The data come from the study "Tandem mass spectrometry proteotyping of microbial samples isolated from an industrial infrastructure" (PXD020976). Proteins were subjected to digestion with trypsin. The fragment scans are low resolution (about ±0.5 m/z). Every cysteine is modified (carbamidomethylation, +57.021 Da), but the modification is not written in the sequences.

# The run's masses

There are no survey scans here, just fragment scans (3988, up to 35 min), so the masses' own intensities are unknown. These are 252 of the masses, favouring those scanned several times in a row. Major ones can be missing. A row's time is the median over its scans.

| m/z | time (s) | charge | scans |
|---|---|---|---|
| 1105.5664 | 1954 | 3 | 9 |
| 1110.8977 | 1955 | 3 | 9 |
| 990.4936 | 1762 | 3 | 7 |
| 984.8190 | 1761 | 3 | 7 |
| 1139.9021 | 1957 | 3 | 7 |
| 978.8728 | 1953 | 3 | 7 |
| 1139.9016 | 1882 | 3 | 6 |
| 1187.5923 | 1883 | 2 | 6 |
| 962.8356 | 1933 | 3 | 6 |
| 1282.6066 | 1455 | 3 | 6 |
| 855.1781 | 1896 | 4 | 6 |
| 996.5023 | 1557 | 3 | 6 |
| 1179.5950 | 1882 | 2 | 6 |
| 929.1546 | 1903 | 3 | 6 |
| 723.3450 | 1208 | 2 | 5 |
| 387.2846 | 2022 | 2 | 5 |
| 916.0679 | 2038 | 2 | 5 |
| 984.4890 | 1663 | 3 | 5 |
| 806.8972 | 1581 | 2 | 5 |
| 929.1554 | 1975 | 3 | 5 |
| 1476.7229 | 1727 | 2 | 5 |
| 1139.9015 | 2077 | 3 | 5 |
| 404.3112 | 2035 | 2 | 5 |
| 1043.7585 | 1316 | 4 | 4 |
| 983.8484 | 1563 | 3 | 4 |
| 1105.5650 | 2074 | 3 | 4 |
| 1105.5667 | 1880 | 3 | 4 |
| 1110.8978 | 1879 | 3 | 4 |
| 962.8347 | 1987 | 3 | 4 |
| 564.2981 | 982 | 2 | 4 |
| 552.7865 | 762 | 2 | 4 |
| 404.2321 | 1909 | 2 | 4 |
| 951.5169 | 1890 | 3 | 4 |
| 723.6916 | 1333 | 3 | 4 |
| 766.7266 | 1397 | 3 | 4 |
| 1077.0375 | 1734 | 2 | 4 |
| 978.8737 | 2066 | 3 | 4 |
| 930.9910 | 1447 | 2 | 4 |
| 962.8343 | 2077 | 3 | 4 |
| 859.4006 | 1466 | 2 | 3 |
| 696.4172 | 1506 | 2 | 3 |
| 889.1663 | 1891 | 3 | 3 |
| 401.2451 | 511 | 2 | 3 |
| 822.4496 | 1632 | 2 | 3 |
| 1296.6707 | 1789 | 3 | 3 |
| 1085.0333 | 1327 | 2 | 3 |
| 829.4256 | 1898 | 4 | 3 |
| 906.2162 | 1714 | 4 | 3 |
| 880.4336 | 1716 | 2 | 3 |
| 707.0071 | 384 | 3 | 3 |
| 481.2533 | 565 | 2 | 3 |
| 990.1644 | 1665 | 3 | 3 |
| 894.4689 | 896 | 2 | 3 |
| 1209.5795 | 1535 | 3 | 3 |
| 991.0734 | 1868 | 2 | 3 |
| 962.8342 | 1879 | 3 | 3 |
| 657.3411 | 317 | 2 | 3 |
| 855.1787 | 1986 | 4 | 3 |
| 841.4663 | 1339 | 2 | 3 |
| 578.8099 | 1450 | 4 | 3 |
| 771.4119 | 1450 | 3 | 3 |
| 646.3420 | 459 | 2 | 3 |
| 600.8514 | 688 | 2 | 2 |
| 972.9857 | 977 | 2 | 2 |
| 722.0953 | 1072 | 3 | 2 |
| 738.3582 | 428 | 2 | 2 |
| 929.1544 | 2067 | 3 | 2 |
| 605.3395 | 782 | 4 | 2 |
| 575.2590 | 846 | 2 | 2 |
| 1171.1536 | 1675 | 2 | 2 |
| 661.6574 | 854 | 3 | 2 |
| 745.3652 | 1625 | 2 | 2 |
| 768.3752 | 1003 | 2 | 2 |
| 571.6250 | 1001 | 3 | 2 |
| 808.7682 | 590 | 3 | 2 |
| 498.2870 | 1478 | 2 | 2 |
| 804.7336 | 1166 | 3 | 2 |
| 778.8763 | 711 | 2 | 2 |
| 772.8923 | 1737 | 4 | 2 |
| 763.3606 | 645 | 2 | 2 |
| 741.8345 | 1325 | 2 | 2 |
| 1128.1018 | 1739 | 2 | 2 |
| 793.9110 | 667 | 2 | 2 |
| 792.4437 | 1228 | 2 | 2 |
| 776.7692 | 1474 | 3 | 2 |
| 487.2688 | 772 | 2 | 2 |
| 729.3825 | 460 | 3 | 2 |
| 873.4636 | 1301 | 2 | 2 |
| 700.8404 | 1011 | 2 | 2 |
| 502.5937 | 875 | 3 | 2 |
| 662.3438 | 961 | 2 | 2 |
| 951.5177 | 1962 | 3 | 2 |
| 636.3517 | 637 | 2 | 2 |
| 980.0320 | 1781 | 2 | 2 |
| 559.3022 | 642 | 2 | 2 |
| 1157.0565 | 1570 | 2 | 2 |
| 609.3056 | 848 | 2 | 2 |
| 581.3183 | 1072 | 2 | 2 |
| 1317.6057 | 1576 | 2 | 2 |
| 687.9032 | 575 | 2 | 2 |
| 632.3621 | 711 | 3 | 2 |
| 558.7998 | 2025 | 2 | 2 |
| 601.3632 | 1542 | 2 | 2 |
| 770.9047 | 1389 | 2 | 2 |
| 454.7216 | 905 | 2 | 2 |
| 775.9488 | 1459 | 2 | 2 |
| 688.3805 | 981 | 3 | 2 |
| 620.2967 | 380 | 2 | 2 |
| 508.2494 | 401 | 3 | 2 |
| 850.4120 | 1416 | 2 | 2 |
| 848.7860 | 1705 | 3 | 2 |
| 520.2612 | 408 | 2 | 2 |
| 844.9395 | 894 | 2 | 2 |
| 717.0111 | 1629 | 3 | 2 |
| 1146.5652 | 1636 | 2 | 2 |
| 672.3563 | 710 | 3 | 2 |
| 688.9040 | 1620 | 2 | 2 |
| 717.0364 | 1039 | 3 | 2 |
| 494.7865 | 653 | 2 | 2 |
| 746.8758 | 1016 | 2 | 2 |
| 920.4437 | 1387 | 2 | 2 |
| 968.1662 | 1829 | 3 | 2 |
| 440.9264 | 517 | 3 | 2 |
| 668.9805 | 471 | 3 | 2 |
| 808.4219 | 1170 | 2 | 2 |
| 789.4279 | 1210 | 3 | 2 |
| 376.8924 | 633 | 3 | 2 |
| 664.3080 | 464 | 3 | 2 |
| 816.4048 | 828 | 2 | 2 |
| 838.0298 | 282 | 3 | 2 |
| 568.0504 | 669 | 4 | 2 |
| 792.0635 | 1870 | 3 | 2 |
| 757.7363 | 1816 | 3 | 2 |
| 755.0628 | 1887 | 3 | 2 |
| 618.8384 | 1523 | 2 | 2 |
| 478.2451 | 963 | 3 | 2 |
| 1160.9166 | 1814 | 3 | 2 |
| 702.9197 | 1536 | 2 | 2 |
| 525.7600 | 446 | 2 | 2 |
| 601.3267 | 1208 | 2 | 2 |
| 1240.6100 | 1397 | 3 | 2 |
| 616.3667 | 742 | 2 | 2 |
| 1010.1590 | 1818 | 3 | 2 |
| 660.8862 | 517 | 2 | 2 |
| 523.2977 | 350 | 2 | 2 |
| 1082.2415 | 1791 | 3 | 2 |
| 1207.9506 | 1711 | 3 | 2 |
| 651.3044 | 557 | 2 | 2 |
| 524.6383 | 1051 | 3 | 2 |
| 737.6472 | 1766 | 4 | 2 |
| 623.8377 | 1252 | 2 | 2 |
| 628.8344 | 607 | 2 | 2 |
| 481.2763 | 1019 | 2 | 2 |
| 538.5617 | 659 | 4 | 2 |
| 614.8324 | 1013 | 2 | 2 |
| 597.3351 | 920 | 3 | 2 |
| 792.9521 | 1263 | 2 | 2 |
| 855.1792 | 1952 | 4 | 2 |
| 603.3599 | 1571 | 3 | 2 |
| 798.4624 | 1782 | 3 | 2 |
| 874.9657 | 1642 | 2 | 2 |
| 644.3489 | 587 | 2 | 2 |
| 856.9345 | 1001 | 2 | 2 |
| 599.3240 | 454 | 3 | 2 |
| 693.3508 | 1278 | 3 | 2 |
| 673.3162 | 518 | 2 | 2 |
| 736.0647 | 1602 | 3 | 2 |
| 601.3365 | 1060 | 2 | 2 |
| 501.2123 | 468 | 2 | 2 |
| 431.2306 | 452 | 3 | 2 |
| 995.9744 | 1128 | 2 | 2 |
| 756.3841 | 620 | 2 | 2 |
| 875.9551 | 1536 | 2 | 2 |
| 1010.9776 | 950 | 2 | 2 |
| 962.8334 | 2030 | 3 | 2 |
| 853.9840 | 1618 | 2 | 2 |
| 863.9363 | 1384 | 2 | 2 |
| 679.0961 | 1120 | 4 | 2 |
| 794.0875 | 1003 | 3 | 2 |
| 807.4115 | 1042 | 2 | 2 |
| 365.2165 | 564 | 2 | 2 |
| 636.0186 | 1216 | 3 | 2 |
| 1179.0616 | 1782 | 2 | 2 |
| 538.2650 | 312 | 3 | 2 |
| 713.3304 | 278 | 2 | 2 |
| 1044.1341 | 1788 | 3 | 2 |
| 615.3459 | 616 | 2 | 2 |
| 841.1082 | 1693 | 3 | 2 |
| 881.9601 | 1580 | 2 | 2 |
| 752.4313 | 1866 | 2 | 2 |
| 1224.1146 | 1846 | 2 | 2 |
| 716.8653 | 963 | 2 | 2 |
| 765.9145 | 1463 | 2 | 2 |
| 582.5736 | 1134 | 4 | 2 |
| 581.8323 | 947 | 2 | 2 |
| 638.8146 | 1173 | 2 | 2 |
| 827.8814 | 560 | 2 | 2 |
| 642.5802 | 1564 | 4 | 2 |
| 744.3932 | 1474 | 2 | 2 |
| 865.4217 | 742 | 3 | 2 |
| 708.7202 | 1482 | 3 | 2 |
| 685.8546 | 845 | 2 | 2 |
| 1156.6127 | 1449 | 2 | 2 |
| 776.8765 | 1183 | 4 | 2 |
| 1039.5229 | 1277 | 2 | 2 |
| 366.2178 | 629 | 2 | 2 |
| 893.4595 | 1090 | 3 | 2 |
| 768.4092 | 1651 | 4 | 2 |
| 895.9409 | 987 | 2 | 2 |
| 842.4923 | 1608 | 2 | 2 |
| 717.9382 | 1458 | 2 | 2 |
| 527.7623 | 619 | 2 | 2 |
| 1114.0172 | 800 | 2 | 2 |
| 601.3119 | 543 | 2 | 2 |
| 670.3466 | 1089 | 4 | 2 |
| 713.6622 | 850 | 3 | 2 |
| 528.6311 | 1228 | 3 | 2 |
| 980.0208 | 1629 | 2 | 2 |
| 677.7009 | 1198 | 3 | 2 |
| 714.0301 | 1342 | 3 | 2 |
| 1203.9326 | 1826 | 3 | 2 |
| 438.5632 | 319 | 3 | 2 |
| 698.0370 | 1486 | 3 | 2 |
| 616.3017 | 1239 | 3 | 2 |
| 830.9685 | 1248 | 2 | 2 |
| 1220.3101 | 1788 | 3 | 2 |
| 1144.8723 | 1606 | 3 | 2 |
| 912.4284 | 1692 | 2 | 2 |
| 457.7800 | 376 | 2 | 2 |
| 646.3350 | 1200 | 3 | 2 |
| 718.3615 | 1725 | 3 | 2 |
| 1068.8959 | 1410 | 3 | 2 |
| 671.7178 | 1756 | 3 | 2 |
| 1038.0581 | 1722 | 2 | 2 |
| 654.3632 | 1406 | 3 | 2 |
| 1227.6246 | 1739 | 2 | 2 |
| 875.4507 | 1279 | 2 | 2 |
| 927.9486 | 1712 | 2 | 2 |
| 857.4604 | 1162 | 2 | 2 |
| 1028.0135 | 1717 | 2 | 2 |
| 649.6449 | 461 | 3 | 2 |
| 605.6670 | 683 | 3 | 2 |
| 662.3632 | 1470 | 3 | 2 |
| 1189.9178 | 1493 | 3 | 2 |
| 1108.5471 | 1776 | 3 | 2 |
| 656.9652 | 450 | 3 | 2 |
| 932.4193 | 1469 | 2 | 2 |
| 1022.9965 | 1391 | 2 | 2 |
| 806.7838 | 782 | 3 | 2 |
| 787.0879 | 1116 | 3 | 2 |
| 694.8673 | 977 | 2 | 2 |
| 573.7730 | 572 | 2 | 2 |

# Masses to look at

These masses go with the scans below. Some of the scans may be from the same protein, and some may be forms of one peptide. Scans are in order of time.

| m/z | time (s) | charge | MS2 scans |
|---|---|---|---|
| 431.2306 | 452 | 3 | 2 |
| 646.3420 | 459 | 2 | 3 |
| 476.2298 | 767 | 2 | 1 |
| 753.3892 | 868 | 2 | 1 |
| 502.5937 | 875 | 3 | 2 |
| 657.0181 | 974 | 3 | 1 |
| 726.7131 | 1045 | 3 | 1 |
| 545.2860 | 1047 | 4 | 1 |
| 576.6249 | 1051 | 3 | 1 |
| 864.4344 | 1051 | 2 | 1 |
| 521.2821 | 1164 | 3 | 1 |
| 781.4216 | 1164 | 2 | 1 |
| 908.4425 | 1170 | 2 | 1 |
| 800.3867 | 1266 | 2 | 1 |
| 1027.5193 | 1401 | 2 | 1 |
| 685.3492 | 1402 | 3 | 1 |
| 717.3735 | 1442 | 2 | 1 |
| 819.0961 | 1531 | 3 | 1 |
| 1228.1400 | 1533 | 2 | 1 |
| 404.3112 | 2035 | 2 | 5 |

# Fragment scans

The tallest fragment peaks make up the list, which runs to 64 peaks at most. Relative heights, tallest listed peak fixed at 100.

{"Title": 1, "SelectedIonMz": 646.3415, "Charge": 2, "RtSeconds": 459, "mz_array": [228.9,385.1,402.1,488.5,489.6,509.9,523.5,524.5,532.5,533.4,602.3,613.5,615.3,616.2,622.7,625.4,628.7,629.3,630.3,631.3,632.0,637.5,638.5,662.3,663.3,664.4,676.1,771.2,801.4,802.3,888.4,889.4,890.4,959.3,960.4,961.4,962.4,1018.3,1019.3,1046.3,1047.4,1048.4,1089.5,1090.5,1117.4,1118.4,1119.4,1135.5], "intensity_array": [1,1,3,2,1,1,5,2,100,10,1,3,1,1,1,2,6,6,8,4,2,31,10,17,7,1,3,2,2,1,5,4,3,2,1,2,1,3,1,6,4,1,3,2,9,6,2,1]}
What it could be:
  VESASRPYAGVR, secure, 99%
From: CsgG/HfaB family protein (C0Q88_08705, A0A2A4A9R8, Ralstonia pickettii)
Peak annotations: y4 (402.1), y10^2 (532.5), b6 (630.3), b6 13C (631.3), precursor-H2O^2 (637.5), y6 (662.3), y6 13C (663.3), y8-NH3 (888.4), b8 (890.4), b9 (961.4), b9 13C (962.4), b10 (1018.3), b10 13C (1019.3), a11 (1089.5), b11 (1117.4), b11 13C (1118.4)

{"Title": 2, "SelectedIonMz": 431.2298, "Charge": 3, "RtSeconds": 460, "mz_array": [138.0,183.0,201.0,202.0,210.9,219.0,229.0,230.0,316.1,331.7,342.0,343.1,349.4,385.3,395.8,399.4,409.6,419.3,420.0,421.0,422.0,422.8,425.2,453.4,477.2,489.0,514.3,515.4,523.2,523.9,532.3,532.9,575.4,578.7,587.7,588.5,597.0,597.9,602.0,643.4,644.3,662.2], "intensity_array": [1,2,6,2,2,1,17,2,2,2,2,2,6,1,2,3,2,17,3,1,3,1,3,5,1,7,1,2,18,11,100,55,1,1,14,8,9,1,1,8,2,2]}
What it could be:
  VESASRPYAGVR, secure, 99%
From: CsgG/HfaB family protein (C0Q88_08705, A0A2A4A9R8, Ralstonia pickettii)
Peak annotations: a2 (201.0), b2 (229.0), precursor-H2O^3 (425.2), y8^2 (453.4), y9^2 (489.0), y10-H2O^2 (523.2), y10^2 (532.3), y11-H2O^2 (587.7), y11^2 (597.0)

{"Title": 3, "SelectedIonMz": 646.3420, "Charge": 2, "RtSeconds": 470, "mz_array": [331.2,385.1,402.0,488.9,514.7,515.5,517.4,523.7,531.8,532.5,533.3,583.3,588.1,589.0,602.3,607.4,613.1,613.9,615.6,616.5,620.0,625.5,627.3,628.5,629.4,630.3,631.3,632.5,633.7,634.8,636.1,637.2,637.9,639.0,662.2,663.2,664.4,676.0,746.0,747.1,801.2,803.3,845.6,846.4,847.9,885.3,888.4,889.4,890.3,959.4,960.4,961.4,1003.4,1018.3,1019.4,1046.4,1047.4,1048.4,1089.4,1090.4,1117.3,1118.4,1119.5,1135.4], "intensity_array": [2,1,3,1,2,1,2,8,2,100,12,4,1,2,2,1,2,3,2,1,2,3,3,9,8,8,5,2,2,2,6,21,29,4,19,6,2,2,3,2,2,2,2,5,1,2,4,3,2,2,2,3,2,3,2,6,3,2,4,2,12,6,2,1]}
Same precursor as scan 1 and at about the same time. The peaks in common include that scan's b9, b10, b11, y4, y6 and y10^2.
What it could be:
  VESASRPYAGVR, secure, 99%
From: CsgG/HfaB family protein (C0Q88_08705, A0A2A4A9R8, Ralstonia pickettii)
Peak annotations: y4 (402.0), y10^2 (532.5), b6-NH3 (613.1), precursor-H2O^2 (637.2), y6 (662.2), y6 13C (663.2), y8-NH3 (888.4), y8-NH3 13C (889.4), b9 (961.4), b10 (1018.3), b10 13C (1019.4), y10-NH3 (1046.4), y10-NH3 13C (1047.4), a11 (1089.4), b11 (1117.3), b11 13C (1118.4)

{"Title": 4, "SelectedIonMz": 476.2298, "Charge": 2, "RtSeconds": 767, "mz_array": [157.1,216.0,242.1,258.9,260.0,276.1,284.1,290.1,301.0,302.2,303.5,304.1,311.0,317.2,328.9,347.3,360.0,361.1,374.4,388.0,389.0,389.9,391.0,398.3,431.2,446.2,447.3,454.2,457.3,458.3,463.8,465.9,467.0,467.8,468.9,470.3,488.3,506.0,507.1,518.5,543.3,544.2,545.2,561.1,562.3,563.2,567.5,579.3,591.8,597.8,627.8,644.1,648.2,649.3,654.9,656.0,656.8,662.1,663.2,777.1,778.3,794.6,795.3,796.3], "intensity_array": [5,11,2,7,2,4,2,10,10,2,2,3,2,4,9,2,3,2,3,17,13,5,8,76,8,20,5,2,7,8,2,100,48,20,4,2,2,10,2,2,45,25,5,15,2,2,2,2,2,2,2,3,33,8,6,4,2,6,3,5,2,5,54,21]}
What it could be:
  GVFSDGVDR, secure, 99%
From: CsgG/HfaB family protein (C0Q88_08705, A0A2A4A9R8, Ralstonia pickettii)
Peak annotations: a3 (276.1), y2 (290.1), b3 (304.1), b4 (391.0), y7^2 (398.3), y4 (446.2), y4 13C (447.3), b5 (506.0), b5 13C (507.1), y5 (561.1), y5 13C (562.3), b7-H2O (644.1), y6 (648.2), y6 13C (649.3), b7 (662.1), b7 13C (663.2), y7 (795.3), y7 13C (796.3)

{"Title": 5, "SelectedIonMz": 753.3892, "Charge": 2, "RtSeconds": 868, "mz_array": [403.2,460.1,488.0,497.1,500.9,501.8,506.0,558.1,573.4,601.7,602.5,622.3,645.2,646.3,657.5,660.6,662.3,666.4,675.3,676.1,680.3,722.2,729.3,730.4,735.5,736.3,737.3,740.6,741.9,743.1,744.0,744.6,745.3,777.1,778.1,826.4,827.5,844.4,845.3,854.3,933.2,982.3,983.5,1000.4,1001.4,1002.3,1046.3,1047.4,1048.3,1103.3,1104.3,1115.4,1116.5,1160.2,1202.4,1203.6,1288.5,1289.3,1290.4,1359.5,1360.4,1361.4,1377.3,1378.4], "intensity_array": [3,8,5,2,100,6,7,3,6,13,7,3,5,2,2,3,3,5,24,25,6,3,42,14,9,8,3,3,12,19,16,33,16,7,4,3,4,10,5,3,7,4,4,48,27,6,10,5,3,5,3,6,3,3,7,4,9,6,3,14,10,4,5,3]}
Against scan 4, this peptide measures about 554.32 Da heavier. The peaks in common include scan 4's b5 and b7. Moved by the same mass, divided by the ion's charge: that scan's y2 to 844.4 (y8 here), y4 to 1000.4 (y10 here), y5 to 1115.4 (y11 here), y6 to 1202.4 (y12 here), y7^2 to 675.3 (y13^2 here).
What it could be:
  GVFSDGVDRLGGQAK, secure, 99%
From: CsgG/HfaB family protein (C0Q88_08705, A0A2A4A9R8, Ralstonia pickettii)
Peak annotations: y4 (403.2), y5 (460.1), b5-H2O (488.0), y10^2 (500.9), b5 (506.0), y11^2 (558.1), y12^2 (601.7), b7 (662.3), y13^2 (675.3), y7 (729.3), y7 13C (730.4), precursor-H2O^2 (744.6), b8 (777.1), b8 13C (778.1), y8 (844.4), y8 13C (845.3), b9 (933.2), y10-H2O (982.3), y10-NH3 (983.5), y10 (1000.4), y10 13C (1001.4), b10 (1046.3), b10 13C (1047.4), b11 (1103.3), b11 13C (1104.3), y11 (1115.4), y11 13C (1116.5), y12 (1202.4), y12 13C (1203.6), b13 (1288.5), b13 13C (1289.3), b14 (1359.5), b14 13C (1360.4)

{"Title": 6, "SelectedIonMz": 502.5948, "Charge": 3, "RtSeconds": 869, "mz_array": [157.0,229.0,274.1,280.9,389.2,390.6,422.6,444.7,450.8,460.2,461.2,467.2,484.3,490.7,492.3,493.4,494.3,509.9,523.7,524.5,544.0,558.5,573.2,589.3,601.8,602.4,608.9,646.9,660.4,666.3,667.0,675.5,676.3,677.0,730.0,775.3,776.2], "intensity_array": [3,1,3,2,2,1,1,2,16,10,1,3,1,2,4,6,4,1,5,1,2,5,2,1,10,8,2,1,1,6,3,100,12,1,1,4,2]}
The same neutral mass as scan 5, in a different charge state and at about the same time. Shared peaks include scan 5's y5, y11^2, y12^2 and y13^2.
What it could be:
  GVFSDGVDRLGGQAK, probable, 90%
From: CsgG/HfaB family protein (C0Q88_08705, A0A2A4A9R8, Ralstonia pickettii)
Peak annotations: b2 (157.0), b8^2 (389.2), y13^3 (450.8), y5 (460.2), y5 13C (461.2), b9^2 (467.2), b10^2 (523.7), y11^2 (558.5), y6 (573.2), y12^2 (601.8), y13-H2O^2 (666.3), y13^2 (675.5)

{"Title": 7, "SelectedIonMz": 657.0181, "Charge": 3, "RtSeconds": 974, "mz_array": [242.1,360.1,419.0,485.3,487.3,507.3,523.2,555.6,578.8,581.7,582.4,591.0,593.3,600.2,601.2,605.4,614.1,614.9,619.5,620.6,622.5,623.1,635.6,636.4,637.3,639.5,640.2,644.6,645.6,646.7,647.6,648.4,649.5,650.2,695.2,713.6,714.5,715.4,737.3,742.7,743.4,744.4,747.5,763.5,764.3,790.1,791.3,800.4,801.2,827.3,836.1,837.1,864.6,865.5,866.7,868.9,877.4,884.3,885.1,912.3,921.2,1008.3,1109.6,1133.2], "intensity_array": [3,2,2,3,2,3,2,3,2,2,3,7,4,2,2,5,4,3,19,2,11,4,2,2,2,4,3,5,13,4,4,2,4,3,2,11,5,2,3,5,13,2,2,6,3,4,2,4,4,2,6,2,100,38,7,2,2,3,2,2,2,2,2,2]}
What it could be:
  LKGADYVITGDVTEFGRK, secure, 99%
From: CsgG/HfaB family protein (C0Q88_08705, A0A2A4A9R8, Ralstonia pickettii)
Peak annotations: b2 (242.1), b5 (485.3), y4 (507.3), y17^3 (619.5), y6 (737.3), y14^2 (800.4), y15^2 (836.1), y16^2 (864.6), y10 (1109.6)

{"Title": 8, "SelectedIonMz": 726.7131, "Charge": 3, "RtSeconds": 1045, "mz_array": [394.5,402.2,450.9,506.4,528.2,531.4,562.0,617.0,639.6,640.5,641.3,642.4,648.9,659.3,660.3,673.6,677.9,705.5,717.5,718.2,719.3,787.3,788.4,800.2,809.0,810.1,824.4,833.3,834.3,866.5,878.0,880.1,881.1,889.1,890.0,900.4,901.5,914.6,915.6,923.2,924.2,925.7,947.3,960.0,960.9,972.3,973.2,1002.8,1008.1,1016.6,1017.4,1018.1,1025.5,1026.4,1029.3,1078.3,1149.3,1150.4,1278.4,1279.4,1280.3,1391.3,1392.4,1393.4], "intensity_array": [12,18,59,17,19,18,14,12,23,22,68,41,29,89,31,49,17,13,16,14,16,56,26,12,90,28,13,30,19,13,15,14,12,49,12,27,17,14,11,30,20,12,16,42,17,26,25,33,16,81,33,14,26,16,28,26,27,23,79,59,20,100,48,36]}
What it could be:
  FSVLDRDNMAEIKQEAAIK, secure, 99%
From: CsgG/HfaB family protein (C0Q88_08705, A0A2A4A9R8, Ralstonia pickettii)
Peak annotations: y4 (402.2), y8^2 (450.9), b5 (562.0), b11^2 (639.6), y6 (659.3), y6 13C (660.3), y12^2 (673.6), y18^3 or b18^3 (677.9), b6 (718.2), y7 (787.3), y7 13C (788.4), y14^2 (809.0), b14^2 (824.4), b7 (833.3), b7 13C (834.3), y15^2 (866.5), b15^2 (889.1), y8 (900.4), y8 13C (901.5), y16^2 (923.2), b8 (947.3), b17^2 (960.0), y17^2 (972.3), b18^2 (1016.6), b9 (1078.3), b10 (1149.3), b10 13C (1150.4), b11 (1278.4), b11 13C (1279.4)

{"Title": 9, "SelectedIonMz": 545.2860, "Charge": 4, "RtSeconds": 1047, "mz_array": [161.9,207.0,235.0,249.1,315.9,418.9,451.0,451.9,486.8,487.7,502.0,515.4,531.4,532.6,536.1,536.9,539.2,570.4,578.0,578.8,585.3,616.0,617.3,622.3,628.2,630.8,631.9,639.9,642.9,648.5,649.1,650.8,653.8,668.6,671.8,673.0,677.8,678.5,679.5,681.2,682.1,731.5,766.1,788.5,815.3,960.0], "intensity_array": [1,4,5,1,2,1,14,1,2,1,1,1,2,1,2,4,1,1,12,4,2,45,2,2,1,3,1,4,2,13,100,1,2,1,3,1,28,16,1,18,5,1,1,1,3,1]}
What it could be:
  FSVLDRDNMAEIKQEAAIK, secure, 99%
From: CsgG/HfaB family protein (C0Q88_08705, A0A2A4A9R8, Ralstonia pickettii)
Peak annotations: a2 (207.0), b2 (235.0), y8^2 (451.0), y15^3 (578.0), y16^3 or y11^2 (616.0), b11-H2O^2 (630.8), b11^2 (639.9), y17^3 (649.1), y18^3 (677.8), b18^3 (678.5)

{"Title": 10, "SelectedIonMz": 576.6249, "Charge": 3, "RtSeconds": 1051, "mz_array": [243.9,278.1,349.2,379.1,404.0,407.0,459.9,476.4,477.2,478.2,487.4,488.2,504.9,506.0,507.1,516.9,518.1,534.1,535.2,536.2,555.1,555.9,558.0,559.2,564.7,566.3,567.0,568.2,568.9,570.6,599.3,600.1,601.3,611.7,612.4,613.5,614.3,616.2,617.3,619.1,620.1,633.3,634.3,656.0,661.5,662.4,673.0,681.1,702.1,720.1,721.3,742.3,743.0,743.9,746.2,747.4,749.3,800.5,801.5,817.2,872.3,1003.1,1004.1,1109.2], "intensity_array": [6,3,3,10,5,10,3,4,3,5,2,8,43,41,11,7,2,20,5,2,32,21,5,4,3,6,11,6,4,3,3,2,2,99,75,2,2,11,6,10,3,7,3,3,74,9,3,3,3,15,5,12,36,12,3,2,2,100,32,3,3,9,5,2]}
Compared with scan 7, the neutral mass is about 241.18 Da lighter. Recurring here: that scan's y4 and y14^2. Moved by the same mass: scan 7's b5 to 243.9 (b3 here).
What it could be:
  GADYVITGDVTEFGRK, secure, 99%
From: CsgG/HfaB family protein (C0Q88_08705, A0A2A4A9R8, Ralstonia pickettii)
Peak annotations: b3 (243.9), a4 (379.1), b4 (407.0), y9^2 (504.9), y4 (507.1), y14^3 (534.1), y10^2 (555.1), y11^2 (611.7), b6 (619.1), b6 13C (620.1), y12^2 (661.5), b7-H2O (702.1), b7 (720.1), b7 13C (721.3), y13^2 (743.0), y14^2 (800.5)

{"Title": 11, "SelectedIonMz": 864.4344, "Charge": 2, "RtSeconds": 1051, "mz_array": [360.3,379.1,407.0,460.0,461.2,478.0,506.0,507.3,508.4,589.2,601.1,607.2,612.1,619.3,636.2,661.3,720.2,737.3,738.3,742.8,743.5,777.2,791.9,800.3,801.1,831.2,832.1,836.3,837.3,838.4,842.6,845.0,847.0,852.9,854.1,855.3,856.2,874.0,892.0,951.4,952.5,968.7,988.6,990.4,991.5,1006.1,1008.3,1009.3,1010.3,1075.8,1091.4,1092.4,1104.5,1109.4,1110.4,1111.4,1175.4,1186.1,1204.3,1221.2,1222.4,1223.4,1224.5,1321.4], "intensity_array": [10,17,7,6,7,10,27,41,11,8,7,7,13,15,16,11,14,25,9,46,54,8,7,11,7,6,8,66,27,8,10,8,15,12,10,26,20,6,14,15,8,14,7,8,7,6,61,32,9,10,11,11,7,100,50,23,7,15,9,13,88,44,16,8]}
Same neutral mass as scan 10, at another charge and at about the same time. Shared peaks include that scan's b4, b6, b7, y4, y12^2, y13^2 and y14^2.
What it could be:
  GADYVITGDVTEFGRK, secure, 99%
From: CsgG/HfaB family protein (C0Q88_08705, A0A2A4A9R8, Ralstonia pickettii)
Peak annotations: y3 (360.3), a4 (379.1), b4 (407.0), a5 (478.0), b5 (506.0), y4 (507.3), y4 13C (508.4), b6-H2O (601.1), b6 (619.3), y5 (636.2), y12^2 (661.3), b7 (720.2), y6 (737.3), y6 13C (738.3), y13^2 (742.8), b8 (777.2), y14^2 (800.3), y7 (836.3), y7 13C (837.3), precursor-H2O^2 (855.3), y8 (951.4), y8 13C (952.5), y9-H2O (990.4), y9 (1008.3), y9 13C (1009.3), y10-H2O (1091.4), y10 (1109.4), y10 13C (1110.4), y11 (1222.4), y11 13C (1223.4), y12 (1321.4)

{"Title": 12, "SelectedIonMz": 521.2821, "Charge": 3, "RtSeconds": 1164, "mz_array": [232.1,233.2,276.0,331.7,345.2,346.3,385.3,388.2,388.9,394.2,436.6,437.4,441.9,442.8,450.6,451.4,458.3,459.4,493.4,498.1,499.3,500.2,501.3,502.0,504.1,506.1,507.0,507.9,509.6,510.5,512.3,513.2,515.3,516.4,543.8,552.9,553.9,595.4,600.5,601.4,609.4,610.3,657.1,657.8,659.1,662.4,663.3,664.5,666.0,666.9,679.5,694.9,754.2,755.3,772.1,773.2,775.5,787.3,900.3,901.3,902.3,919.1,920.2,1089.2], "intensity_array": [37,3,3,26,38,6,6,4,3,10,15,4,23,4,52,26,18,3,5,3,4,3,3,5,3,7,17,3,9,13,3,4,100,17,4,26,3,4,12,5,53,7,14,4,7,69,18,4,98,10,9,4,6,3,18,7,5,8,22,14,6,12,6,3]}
What it could be:
  KETGDQQLFGILGR, secure, 99%
From: CsgG/HfaB family protein (C0Q88_08705, A0A2A4A9R8, Ralstonia pickettii)
Peak annotations: y2 (232.1), y6^2 (331.7), y3 (345.2), b7^2 (394.2), b8-H2O^2 (441.9), b8^2 (450.6), y4 (458.3), y4 13C (459.4), b5-H2O (513.2), y5 (515.3), b10^2 (552.9), b11-H2O^2 (600.5), b11^2 (609.4), y6 (662.4), y6 13C (663.3), b12^2 (666.0), y7 (775.5), b7 (787.3), b8 (900.3), b8 13C (901.3)

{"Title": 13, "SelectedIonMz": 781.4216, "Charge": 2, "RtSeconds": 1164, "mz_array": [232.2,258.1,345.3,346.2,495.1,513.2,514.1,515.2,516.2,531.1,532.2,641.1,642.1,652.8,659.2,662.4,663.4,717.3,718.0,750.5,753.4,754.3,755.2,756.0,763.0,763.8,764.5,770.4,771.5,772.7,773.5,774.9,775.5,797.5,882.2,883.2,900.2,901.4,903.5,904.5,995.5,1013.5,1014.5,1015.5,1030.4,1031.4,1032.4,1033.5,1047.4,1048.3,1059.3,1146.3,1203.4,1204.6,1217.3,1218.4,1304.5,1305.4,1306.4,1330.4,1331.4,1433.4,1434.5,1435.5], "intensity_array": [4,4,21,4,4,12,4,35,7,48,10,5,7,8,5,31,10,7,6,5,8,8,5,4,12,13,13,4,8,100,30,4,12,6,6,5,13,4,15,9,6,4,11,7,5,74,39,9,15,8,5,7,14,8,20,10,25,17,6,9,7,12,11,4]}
Same neutral mass as scan 12, at another charge and at about the same time. Recurring here: that scan's b8, y2, y3, y5, y6 and y7.
What it could be:
  KETGDQQLFGILGR, secure, 99%
From: CsgG/HfaB family protein (C0Q88_08705, A0A2A4A9R8, Ralstonia pickettii)
Peak annotations: y2 (232.2), b2 (258.1), y3 (345.3), b5-H2O (513.2), y5 (515.2), b5 (531.1), b5 13C (532.2), b6-H2O (641.1), b6-NH3 (642.1), y12^2 (652.8), b6 (659.2), y6 (662.4), y6 13C (663.4), y13^2 (717.3), precursor-H2O^2 (772.7), y7 (775.5), b8-H2O (882.2), b8 (900.2), y8 (903.5), y8 13C (904.5), y9-H2O (1013.5), y9-NH3 (1014.5), y9-NH3 13C (1015.5), b9-NH3 (1030.4), y9 (1031.4), y9 13C (1032.4), b9 (1047.4), b9 13C (1048.3), y10 (1146.3), y11 (1203.4), y11 13C (1204.6), b11 (1217.3), b11 13C (1218.4), y12 (1304.5), y12 13C (1305.4), b12 (1330.4), b12 13C (1331.4), y13 (1433.4), y13 13C (1434.5)

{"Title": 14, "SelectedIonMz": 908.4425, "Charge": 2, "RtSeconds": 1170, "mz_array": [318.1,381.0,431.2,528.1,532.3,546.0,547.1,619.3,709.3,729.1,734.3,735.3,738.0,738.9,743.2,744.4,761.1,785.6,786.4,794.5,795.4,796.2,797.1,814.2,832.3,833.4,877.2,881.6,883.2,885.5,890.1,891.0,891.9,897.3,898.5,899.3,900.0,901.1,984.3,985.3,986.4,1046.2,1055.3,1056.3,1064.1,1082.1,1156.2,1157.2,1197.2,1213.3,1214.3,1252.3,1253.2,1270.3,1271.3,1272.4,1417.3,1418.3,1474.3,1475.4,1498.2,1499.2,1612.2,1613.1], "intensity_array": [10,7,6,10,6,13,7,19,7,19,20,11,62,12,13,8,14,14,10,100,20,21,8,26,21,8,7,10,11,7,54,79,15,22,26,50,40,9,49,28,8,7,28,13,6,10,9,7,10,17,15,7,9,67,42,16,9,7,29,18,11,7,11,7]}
What it could be:
  EVIGFGGTASYDSTLNGK, secure, 99%
From: CsgG/HfaB family protein (C0Q88_08705, A0A2A4A9R8, Ralstonia pickettii)
Peak annotations: y3 (318.1), b4-H2O (381.0), y4 (431.2), b5-H2O or y10^2 (528.1), y5 (532.3), b5 (546.0), y6 (619.3), y14^2 (709.3), y7 (734.3), y7 13C (735.3), y15^2 (738.0), b8-H2O (743.2), b8-H2O 13C (744.4), b8 (761.1), y16^2 (794.5), b9-H2O (814.2), b9 (832.3), b9 13C (833.4), y8 (897.3), precursor-H2O^2 (899.3), y9 (984.3), y9 13C (985.3), y10 (1055.3), y10 13C (1056.3), y11 (1156.2), y11 13C (1157.2), b12 (1197.2), y12 (1213.3), y12 13C (1214.3), y13-H2O (1252.3), y13 (1270.3), y13 13C (1271.3), y14 (1417.3), y14 13C (1418.3), y15 (1474.3), y15 13C (1475.4)

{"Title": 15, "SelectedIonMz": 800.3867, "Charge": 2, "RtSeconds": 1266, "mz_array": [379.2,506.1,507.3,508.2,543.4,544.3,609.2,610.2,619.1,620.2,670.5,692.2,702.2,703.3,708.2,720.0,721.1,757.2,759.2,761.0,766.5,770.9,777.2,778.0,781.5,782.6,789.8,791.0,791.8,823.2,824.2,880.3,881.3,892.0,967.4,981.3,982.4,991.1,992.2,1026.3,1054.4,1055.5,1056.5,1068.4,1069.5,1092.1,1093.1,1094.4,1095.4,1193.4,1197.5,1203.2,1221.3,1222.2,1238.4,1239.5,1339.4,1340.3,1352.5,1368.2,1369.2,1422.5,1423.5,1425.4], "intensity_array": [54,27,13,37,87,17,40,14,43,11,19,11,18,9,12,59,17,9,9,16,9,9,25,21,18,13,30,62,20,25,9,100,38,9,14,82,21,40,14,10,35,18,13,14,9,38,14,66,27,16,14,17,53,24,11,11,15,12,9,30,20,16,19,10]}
Compared with scan 10, the neutral mass is about 128.09 Da lighter. Shared peaks include that scan's b6 and b7. Shifted by that mass: scan 10's y4 to 379.2 (y3 here).
What it could be:
  GADYVITGDVTEFGR, secure, 99%
From: CsgG/HfaB family protein (C0Q88_08705, A0A2A4A9R8, Ralstonia pickettii)
Peak annotations: y3 (379.2), b5 (506.1), y4 (508.2), y5 (609.2), y5 13C (610.2), b6 (619.1), b6 13C (620.2), b7-H2O (702.2), b7-H2O 13C (703.3), y6 (708.2), b7 (720.0), b7 13C (721.1), b8-H2O (759.2), b8 (777.2), precursor-H2O^2 (791.0), y7 (823.2), y7 13C (824.2), y8 (880.3), y8 13C (881.3), y9 (981.3), y9 13C (982.4), b10 (991.1), b10 13C (992.2), y10 (1094.4), y10 13C (1095.4), y11 (1193.4), b12 (1221.3), b12 13C (1222.2), b14 (1425.4)

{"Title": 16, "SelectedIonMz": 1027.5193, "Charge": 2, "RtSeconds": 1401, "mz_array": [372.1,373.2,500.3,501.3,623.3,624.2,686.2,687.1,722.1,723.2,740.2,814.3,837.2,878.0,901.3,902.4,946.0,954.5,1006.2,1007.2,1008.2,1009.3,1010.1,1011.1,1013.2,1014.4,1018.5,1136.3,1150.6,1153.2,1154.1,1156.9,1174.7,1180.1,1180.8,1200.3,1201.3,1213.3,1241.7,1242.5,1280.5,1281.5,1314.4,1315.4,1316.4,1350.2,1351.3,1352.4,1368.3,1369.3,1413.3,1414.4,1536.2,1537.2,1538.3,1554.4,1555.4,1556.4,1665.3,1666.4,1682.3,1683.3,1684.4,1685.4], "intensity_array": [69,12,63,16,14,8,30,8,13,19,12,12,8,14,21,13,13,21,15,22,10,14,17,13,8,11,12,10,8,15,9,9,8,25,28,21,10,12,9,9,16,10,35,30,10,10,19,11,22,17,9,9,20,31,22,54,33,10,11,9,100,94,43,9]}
What it could be:
  EAVNNLVNGIESGAWKPGAQ, secure, 99%
From: CsgG/HfaB family protein (C0Q88_08705, A0A2A4A9R8, Ralstonia pickettii)
Peak annotations: y4 (372.1), y4 13C (373.2), y5 (500.3), y5 13C (501.3), y6 (686.2), y6 13C (687.1), b7-H2O (722.1), b7-NH3 (723.2), b7 (740.2), y8 (814.3), b8-NH3 (837.2), y17^2 (878.0), y9 (901.3), y9 13C (902.4), b10-H2O (1006.2), b10-NH3 (1007.2), b10-NH3 13C (1008.2), y10-NH3 (1013.2), precursor-H2O^2 (1018.5), b11-NH3 (1136.3), y12 (1200.3), y12 13C (1201.3), b13-NH3 (1280.5), b13-NH3 13C (1281.5), y13 (1314.4), y13 13C (1315.4), y14 (1413.3), y14 13C (1414.4), b15 (1554.4), b15 13C (1555.4)

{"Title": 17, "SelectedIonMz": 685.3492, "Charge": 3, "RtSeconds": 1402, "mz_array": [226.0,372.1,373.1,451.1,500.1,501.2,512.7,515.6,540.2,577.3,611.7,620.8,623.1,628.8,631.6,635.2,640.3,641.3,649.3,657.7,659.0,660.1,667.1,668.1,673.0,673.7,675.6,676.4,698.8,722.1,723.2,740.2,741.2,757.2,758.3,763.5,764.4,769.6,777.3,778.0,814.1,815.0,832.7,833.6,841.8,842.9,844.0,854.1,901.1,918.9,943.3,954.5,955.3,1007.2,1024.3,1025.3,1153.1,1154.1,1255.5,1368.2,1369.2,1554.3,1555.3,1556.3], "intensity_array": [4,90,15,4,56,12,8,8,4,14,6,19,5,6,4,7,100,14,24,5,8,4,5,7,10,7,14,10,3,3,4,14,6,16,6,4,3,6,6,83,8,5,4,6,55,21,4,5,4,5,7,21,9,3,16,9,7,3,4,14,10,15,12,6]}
Same neutral mass as scan 16, in a different charge state and at about the same time. Shared peaks include that scan's b7, y4, y5, y8 and y9.
What it could be:
  EAVNNLVNGIESGAWKPGAQ, secure, 99%
From: CsgG/HfaB family protein (C0Q88_08705, A0A2A4A9R8, Ralstonia pickettii)
Peak annotations: y4 (372.1), y4 13C (373.1), y9^2 (451.1), y5 (500.1), y5 13C (501.2), b10^2 (512.7), y10^2 (515.6), b11^2 (577.3), b12-H2O^2 (611.7), b12^2 (620.8), b6-H2O (623.1), b13-H2O^2 (640.3), b13^2 (649.3), y13^2 (657.7), b14-H2O^2 (675.6), b7-NH3 (723.2), b7 (740.2), b7 13C (741.2), y7 (757.2), y7 13C (758.3), b15^2 (778.0), y8 (814.1), y8 13C (815.0), b16-H2O^2 (832.7), b16^2 (841.8), b8 (854.1), y9 (901.1), b19^2 (954.5), b10 (1024.3), b10 13C (1025.3)

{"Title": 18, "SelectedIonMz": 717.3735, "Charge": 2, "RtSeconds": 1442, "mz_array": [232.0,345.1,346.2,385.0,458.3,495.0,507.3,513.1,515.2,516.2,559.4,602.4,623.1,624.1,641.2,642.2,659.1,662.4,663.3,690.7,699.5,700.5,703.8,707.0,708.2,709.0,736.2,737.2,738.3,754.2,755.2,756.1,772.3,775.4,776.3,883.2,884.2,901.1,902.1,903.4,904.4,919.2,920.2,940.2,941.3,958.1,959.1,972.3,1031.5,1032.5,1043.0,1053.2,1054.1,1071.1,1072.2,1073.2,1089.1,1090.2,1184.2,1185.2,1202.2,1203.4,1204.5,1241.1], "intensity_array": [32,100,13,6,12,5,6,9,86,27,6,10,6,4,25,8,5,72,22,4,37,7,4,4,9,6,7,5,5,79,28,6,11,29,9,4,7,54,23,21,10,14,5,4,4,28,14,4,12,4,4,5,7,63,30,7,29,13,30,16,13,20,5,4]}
Relative to scan 12, the neutral mass is about 128.09 Da lighter. Shared peaks include scan 12's y2, y3, y4, y5, y6 and y7. Moved by the same mass: that scan's b7 to 659.1 (b6 here), b8 to 772.3 (b7 here).
What it could be:
  ETGDQQLFGILGR, secure, 99%
From: CsgG/HfaB family protein (C0Q88_08705, A0A2A4A9R8, Ralstonia pickettii)
Peak annotations: y2 (232.0), y3 (345.1), b4-H2O (385.0), y4 (458.3), b5-H2O (513.1), y5 (515.2), y5 13C (516.2), y11^2 (602.4), b6-H2O (641.2), b6 (659.1), y6 (662.4), y6 13C (663.3), precursor-H2O^2 (708.2), b7-H2O (754.2), b7 (772.3), y7 (775.4), y7 13C (776.3), b8 (919.2), b8 13C (920.2), y9 (1031.5), y9 13C (1032.5), b11 (1202.2), y11 (1203.4), y11 13C (1204.5)

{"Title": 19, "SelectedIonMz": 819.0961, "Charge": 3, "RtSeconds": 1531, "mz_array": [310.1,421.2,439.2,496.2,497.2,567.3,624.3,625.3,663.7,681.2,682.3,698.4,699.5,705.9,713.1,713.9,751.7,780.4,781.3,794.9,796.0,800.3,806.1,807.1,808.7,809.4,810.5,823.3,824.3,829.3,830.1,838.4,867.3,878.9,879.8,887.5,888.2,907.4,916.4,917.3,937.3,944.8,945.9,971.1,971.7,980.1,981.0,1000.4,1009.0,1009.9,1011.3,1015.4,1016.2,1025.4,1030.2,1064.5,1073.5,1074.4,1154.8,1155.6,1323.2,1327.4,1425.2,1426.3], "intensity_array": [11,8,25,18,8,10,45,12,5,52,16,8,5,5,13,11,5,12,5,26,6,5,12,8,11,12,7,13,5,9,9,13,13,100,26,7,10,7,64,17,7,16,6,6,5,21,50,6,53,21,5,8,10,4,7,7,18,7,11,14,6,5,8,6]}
What it could be:
  VALNVVNISTSEVVYSVGGAGEYK, secure, 99%
From: CsgG/HfaB family protein (C0Q88_08705, A0A2A4A9R8, Ralstonia pickettii)
Peak annotations: y2 (310.1), y3-H2O (421.2), y3 (439.2), y4 (496.2), y5 (567.3), y6 (624.3), y6 13C (625.3), y7 (681.2), y7 13C (682.3), y8 (780.4), y8 13C (781.3), b15^2 (794.9), b16^2 (838.4), y9 (867.3), b17-H2O^2 (878.9), b17^2 (888.2), b18-H2O^2 (907.4), b18^2 (916.4), b19^2 (944.8), y19-H2O^2 (971.1), y19^2 (980.1), b20^2 (981.0), b21^2 (1009.0), b22-H2O^2 (1064.5), b22^2 (1073.5)

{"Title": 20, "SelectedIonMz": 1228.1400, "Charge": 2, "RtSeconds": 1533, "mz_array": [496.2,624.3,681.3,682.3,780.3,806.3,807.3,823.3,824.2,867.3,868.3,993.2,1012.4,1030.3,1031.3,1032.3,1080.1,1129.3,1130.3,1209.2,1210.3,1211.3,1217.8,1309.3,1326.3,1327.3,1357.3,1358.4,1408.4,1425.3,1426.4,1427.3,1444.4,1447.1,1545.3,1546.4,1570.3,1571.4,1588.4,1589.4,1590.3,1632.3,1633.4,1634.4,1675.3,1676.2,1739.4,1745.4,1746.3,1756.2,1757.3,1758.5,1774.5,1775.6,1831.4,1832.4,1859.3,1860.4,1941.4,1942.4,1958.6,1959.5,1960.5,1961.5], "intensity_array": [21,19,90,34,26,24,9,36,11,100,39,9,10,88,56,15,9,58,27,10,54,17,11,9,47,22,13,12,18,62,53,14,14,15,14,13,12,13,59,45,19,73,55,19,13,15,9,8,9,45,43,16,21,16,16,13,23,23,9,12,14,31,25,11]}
Same neutral mass as scan 19, at another charge and at about the same time. Recurring here: that scan's y4, y6, y7, y8 and y9.
What it could be:
  VALNVVNISTSEVVYSVGGAGEYK, secure, 99%
From: CsgG/HfaB family protein (C0Q88_08705, A0A2A4A9R8, Ralstonia pickettii)
Peak annotations: y4 (496.2), y6 (624.3), y7 (681.3), y7 13C (682.3), y8 (780.3), b8-NH3 (806.3), b8-NH3 13C (807.3), b8 (823.3), b8 13C (824.2), y9 (867.3), y9 13C (868.3), b10-H2O (993.2), y10-H2O (1012.4), y10 (1030.3), y10 13C (1031.3), y11 (1129.3), y11 13C (1130.3), b13 (1326.3), b13 13C (1327.3), y13 (1357.3), y13 13C (1358.4), y14 (1444.4), y15 (1545.3), y15 13C (1546.4), y16 (1632.3), y16 13C (1633.4), y19 (1958.6)

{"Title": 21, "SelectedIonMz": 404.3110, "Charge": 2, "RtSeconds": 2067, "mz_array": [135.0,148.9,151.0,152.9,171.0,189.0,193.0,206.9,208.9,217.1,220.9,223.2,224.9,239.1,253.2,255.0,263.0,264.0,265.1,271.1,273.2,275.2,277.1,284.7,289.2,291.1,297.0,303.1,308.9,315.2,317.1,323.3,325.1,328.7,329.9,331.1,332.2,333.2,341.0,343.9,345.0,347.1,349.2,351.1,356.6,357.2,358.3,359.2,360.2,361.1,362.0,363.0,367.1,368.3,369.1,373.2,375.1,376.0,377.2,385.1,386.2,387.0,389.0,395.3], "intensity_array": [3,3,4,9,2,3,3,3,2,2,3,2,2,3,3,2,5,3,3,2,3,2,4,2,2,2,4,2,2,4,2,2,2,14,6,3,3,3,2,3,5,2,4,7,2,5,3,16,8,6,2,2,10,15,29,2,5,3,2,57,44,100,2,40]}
What it could be: unassigned

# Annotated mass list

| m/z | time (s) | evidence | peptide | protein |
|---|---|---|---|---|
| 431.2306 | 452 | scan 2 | VESASRPYAGVR | CsgG/HfaB family protein (A0A2A4A9R8) |
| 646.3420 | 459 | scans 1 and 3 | VESASRPYAGVR | CsgG/HfaB family protein (A0A2A4A9R8) |
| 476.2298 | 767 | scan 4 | GVFSDGVDR | CsgG/HfaB family protein (A0A2A4A9R8) |
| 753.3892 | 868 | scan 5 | GVFSDGVDRLGGQAK | CsgG/HfaB family protein (A0A2A4A9R8) |
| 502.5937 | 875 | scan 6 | GVFSDGVDRLGGQAK | CsgG/HfaB family protein (A0A2A4A9R8) |
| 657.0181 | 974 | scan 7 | LKGADYVITGDVTEFGRK | CsgG/HfaB family protein (A0A2A4A9R8) |
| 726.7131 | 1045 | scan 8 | FSVLDRDNMAEIKQEAAIK | CsgG/HfaB family protein (A0A2A4A9R8) |
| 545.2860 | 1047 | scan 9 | FSVLDRDNMAEIKQEAAIK | CsgG/HfaB family protein (A0A2A4A9R8) |
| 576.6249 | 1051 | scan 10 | GADYVITGDVTEFGRK | CsgG/HfaB family protein (A0A2A4A9R8) |
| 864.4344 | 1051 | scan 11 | GADYVITGDVTEFGRK | CsgG/HfaB family protein (A0A2A4A9R8) |
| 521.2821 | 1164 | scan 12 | KETGDQQLFGILGR | CsgG/HfaB family protein (A0A2A4A9R8) |
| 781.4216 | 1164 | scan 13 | KETGDQQLFGILGR | CsgG/HfaB family protein (A0A2A4A9R8) |
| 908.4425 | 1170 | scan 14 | EVIGFGGTASYDSTLNGK | CsgG/HfaB family protein (A0A2A4A9R8) |
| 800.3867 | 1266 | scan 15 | GADYVITGDVTEFGR | CsgG/HfaB family protein (A0A2A4A9R8) |
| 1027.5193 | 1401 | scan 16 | EAVNNLVNGIESGAWKPGAQ | CsgG/HfaB family protein (A0A2A4A9R8) |
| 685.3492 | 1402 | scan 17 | EAVNNLVNGIESGAWKPGAQ | CsgG/HfaB family protein (A0A2A4A9R8) |
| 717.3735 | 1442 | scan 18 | ETGDQQLFGILGR | CsgG/HfaB family protein (A0A2A4A9R8) |
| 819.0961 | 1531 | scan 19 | VALNVVNISTSEVVYSVGGAGEYK | CsgG/HfaB family protein (A0A2A4A9R8) |
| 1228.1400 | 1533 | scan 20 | VALNVVNISTSEVVYSVGGAGEYK | CsgG/HfaB family protein (A0A2A4A9R8) |
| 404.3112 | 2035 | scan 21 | no label | - |

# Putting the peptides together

- Scans 1, 2, 3, 4, 5, 6, 7, 8, 9, 10, 11, 12, 13, 14, 15, 16, 17, 18, 19 and 20: 12 peptides of CsgG/HfaB family protein (C0Q88_08705, A0A2A4A9R8, Ralstonia pickettii). These scans cover residues 36-47, 64-78, 91-109, 115-145, 155-178, 183-200 and 208-227 of its 227 residues.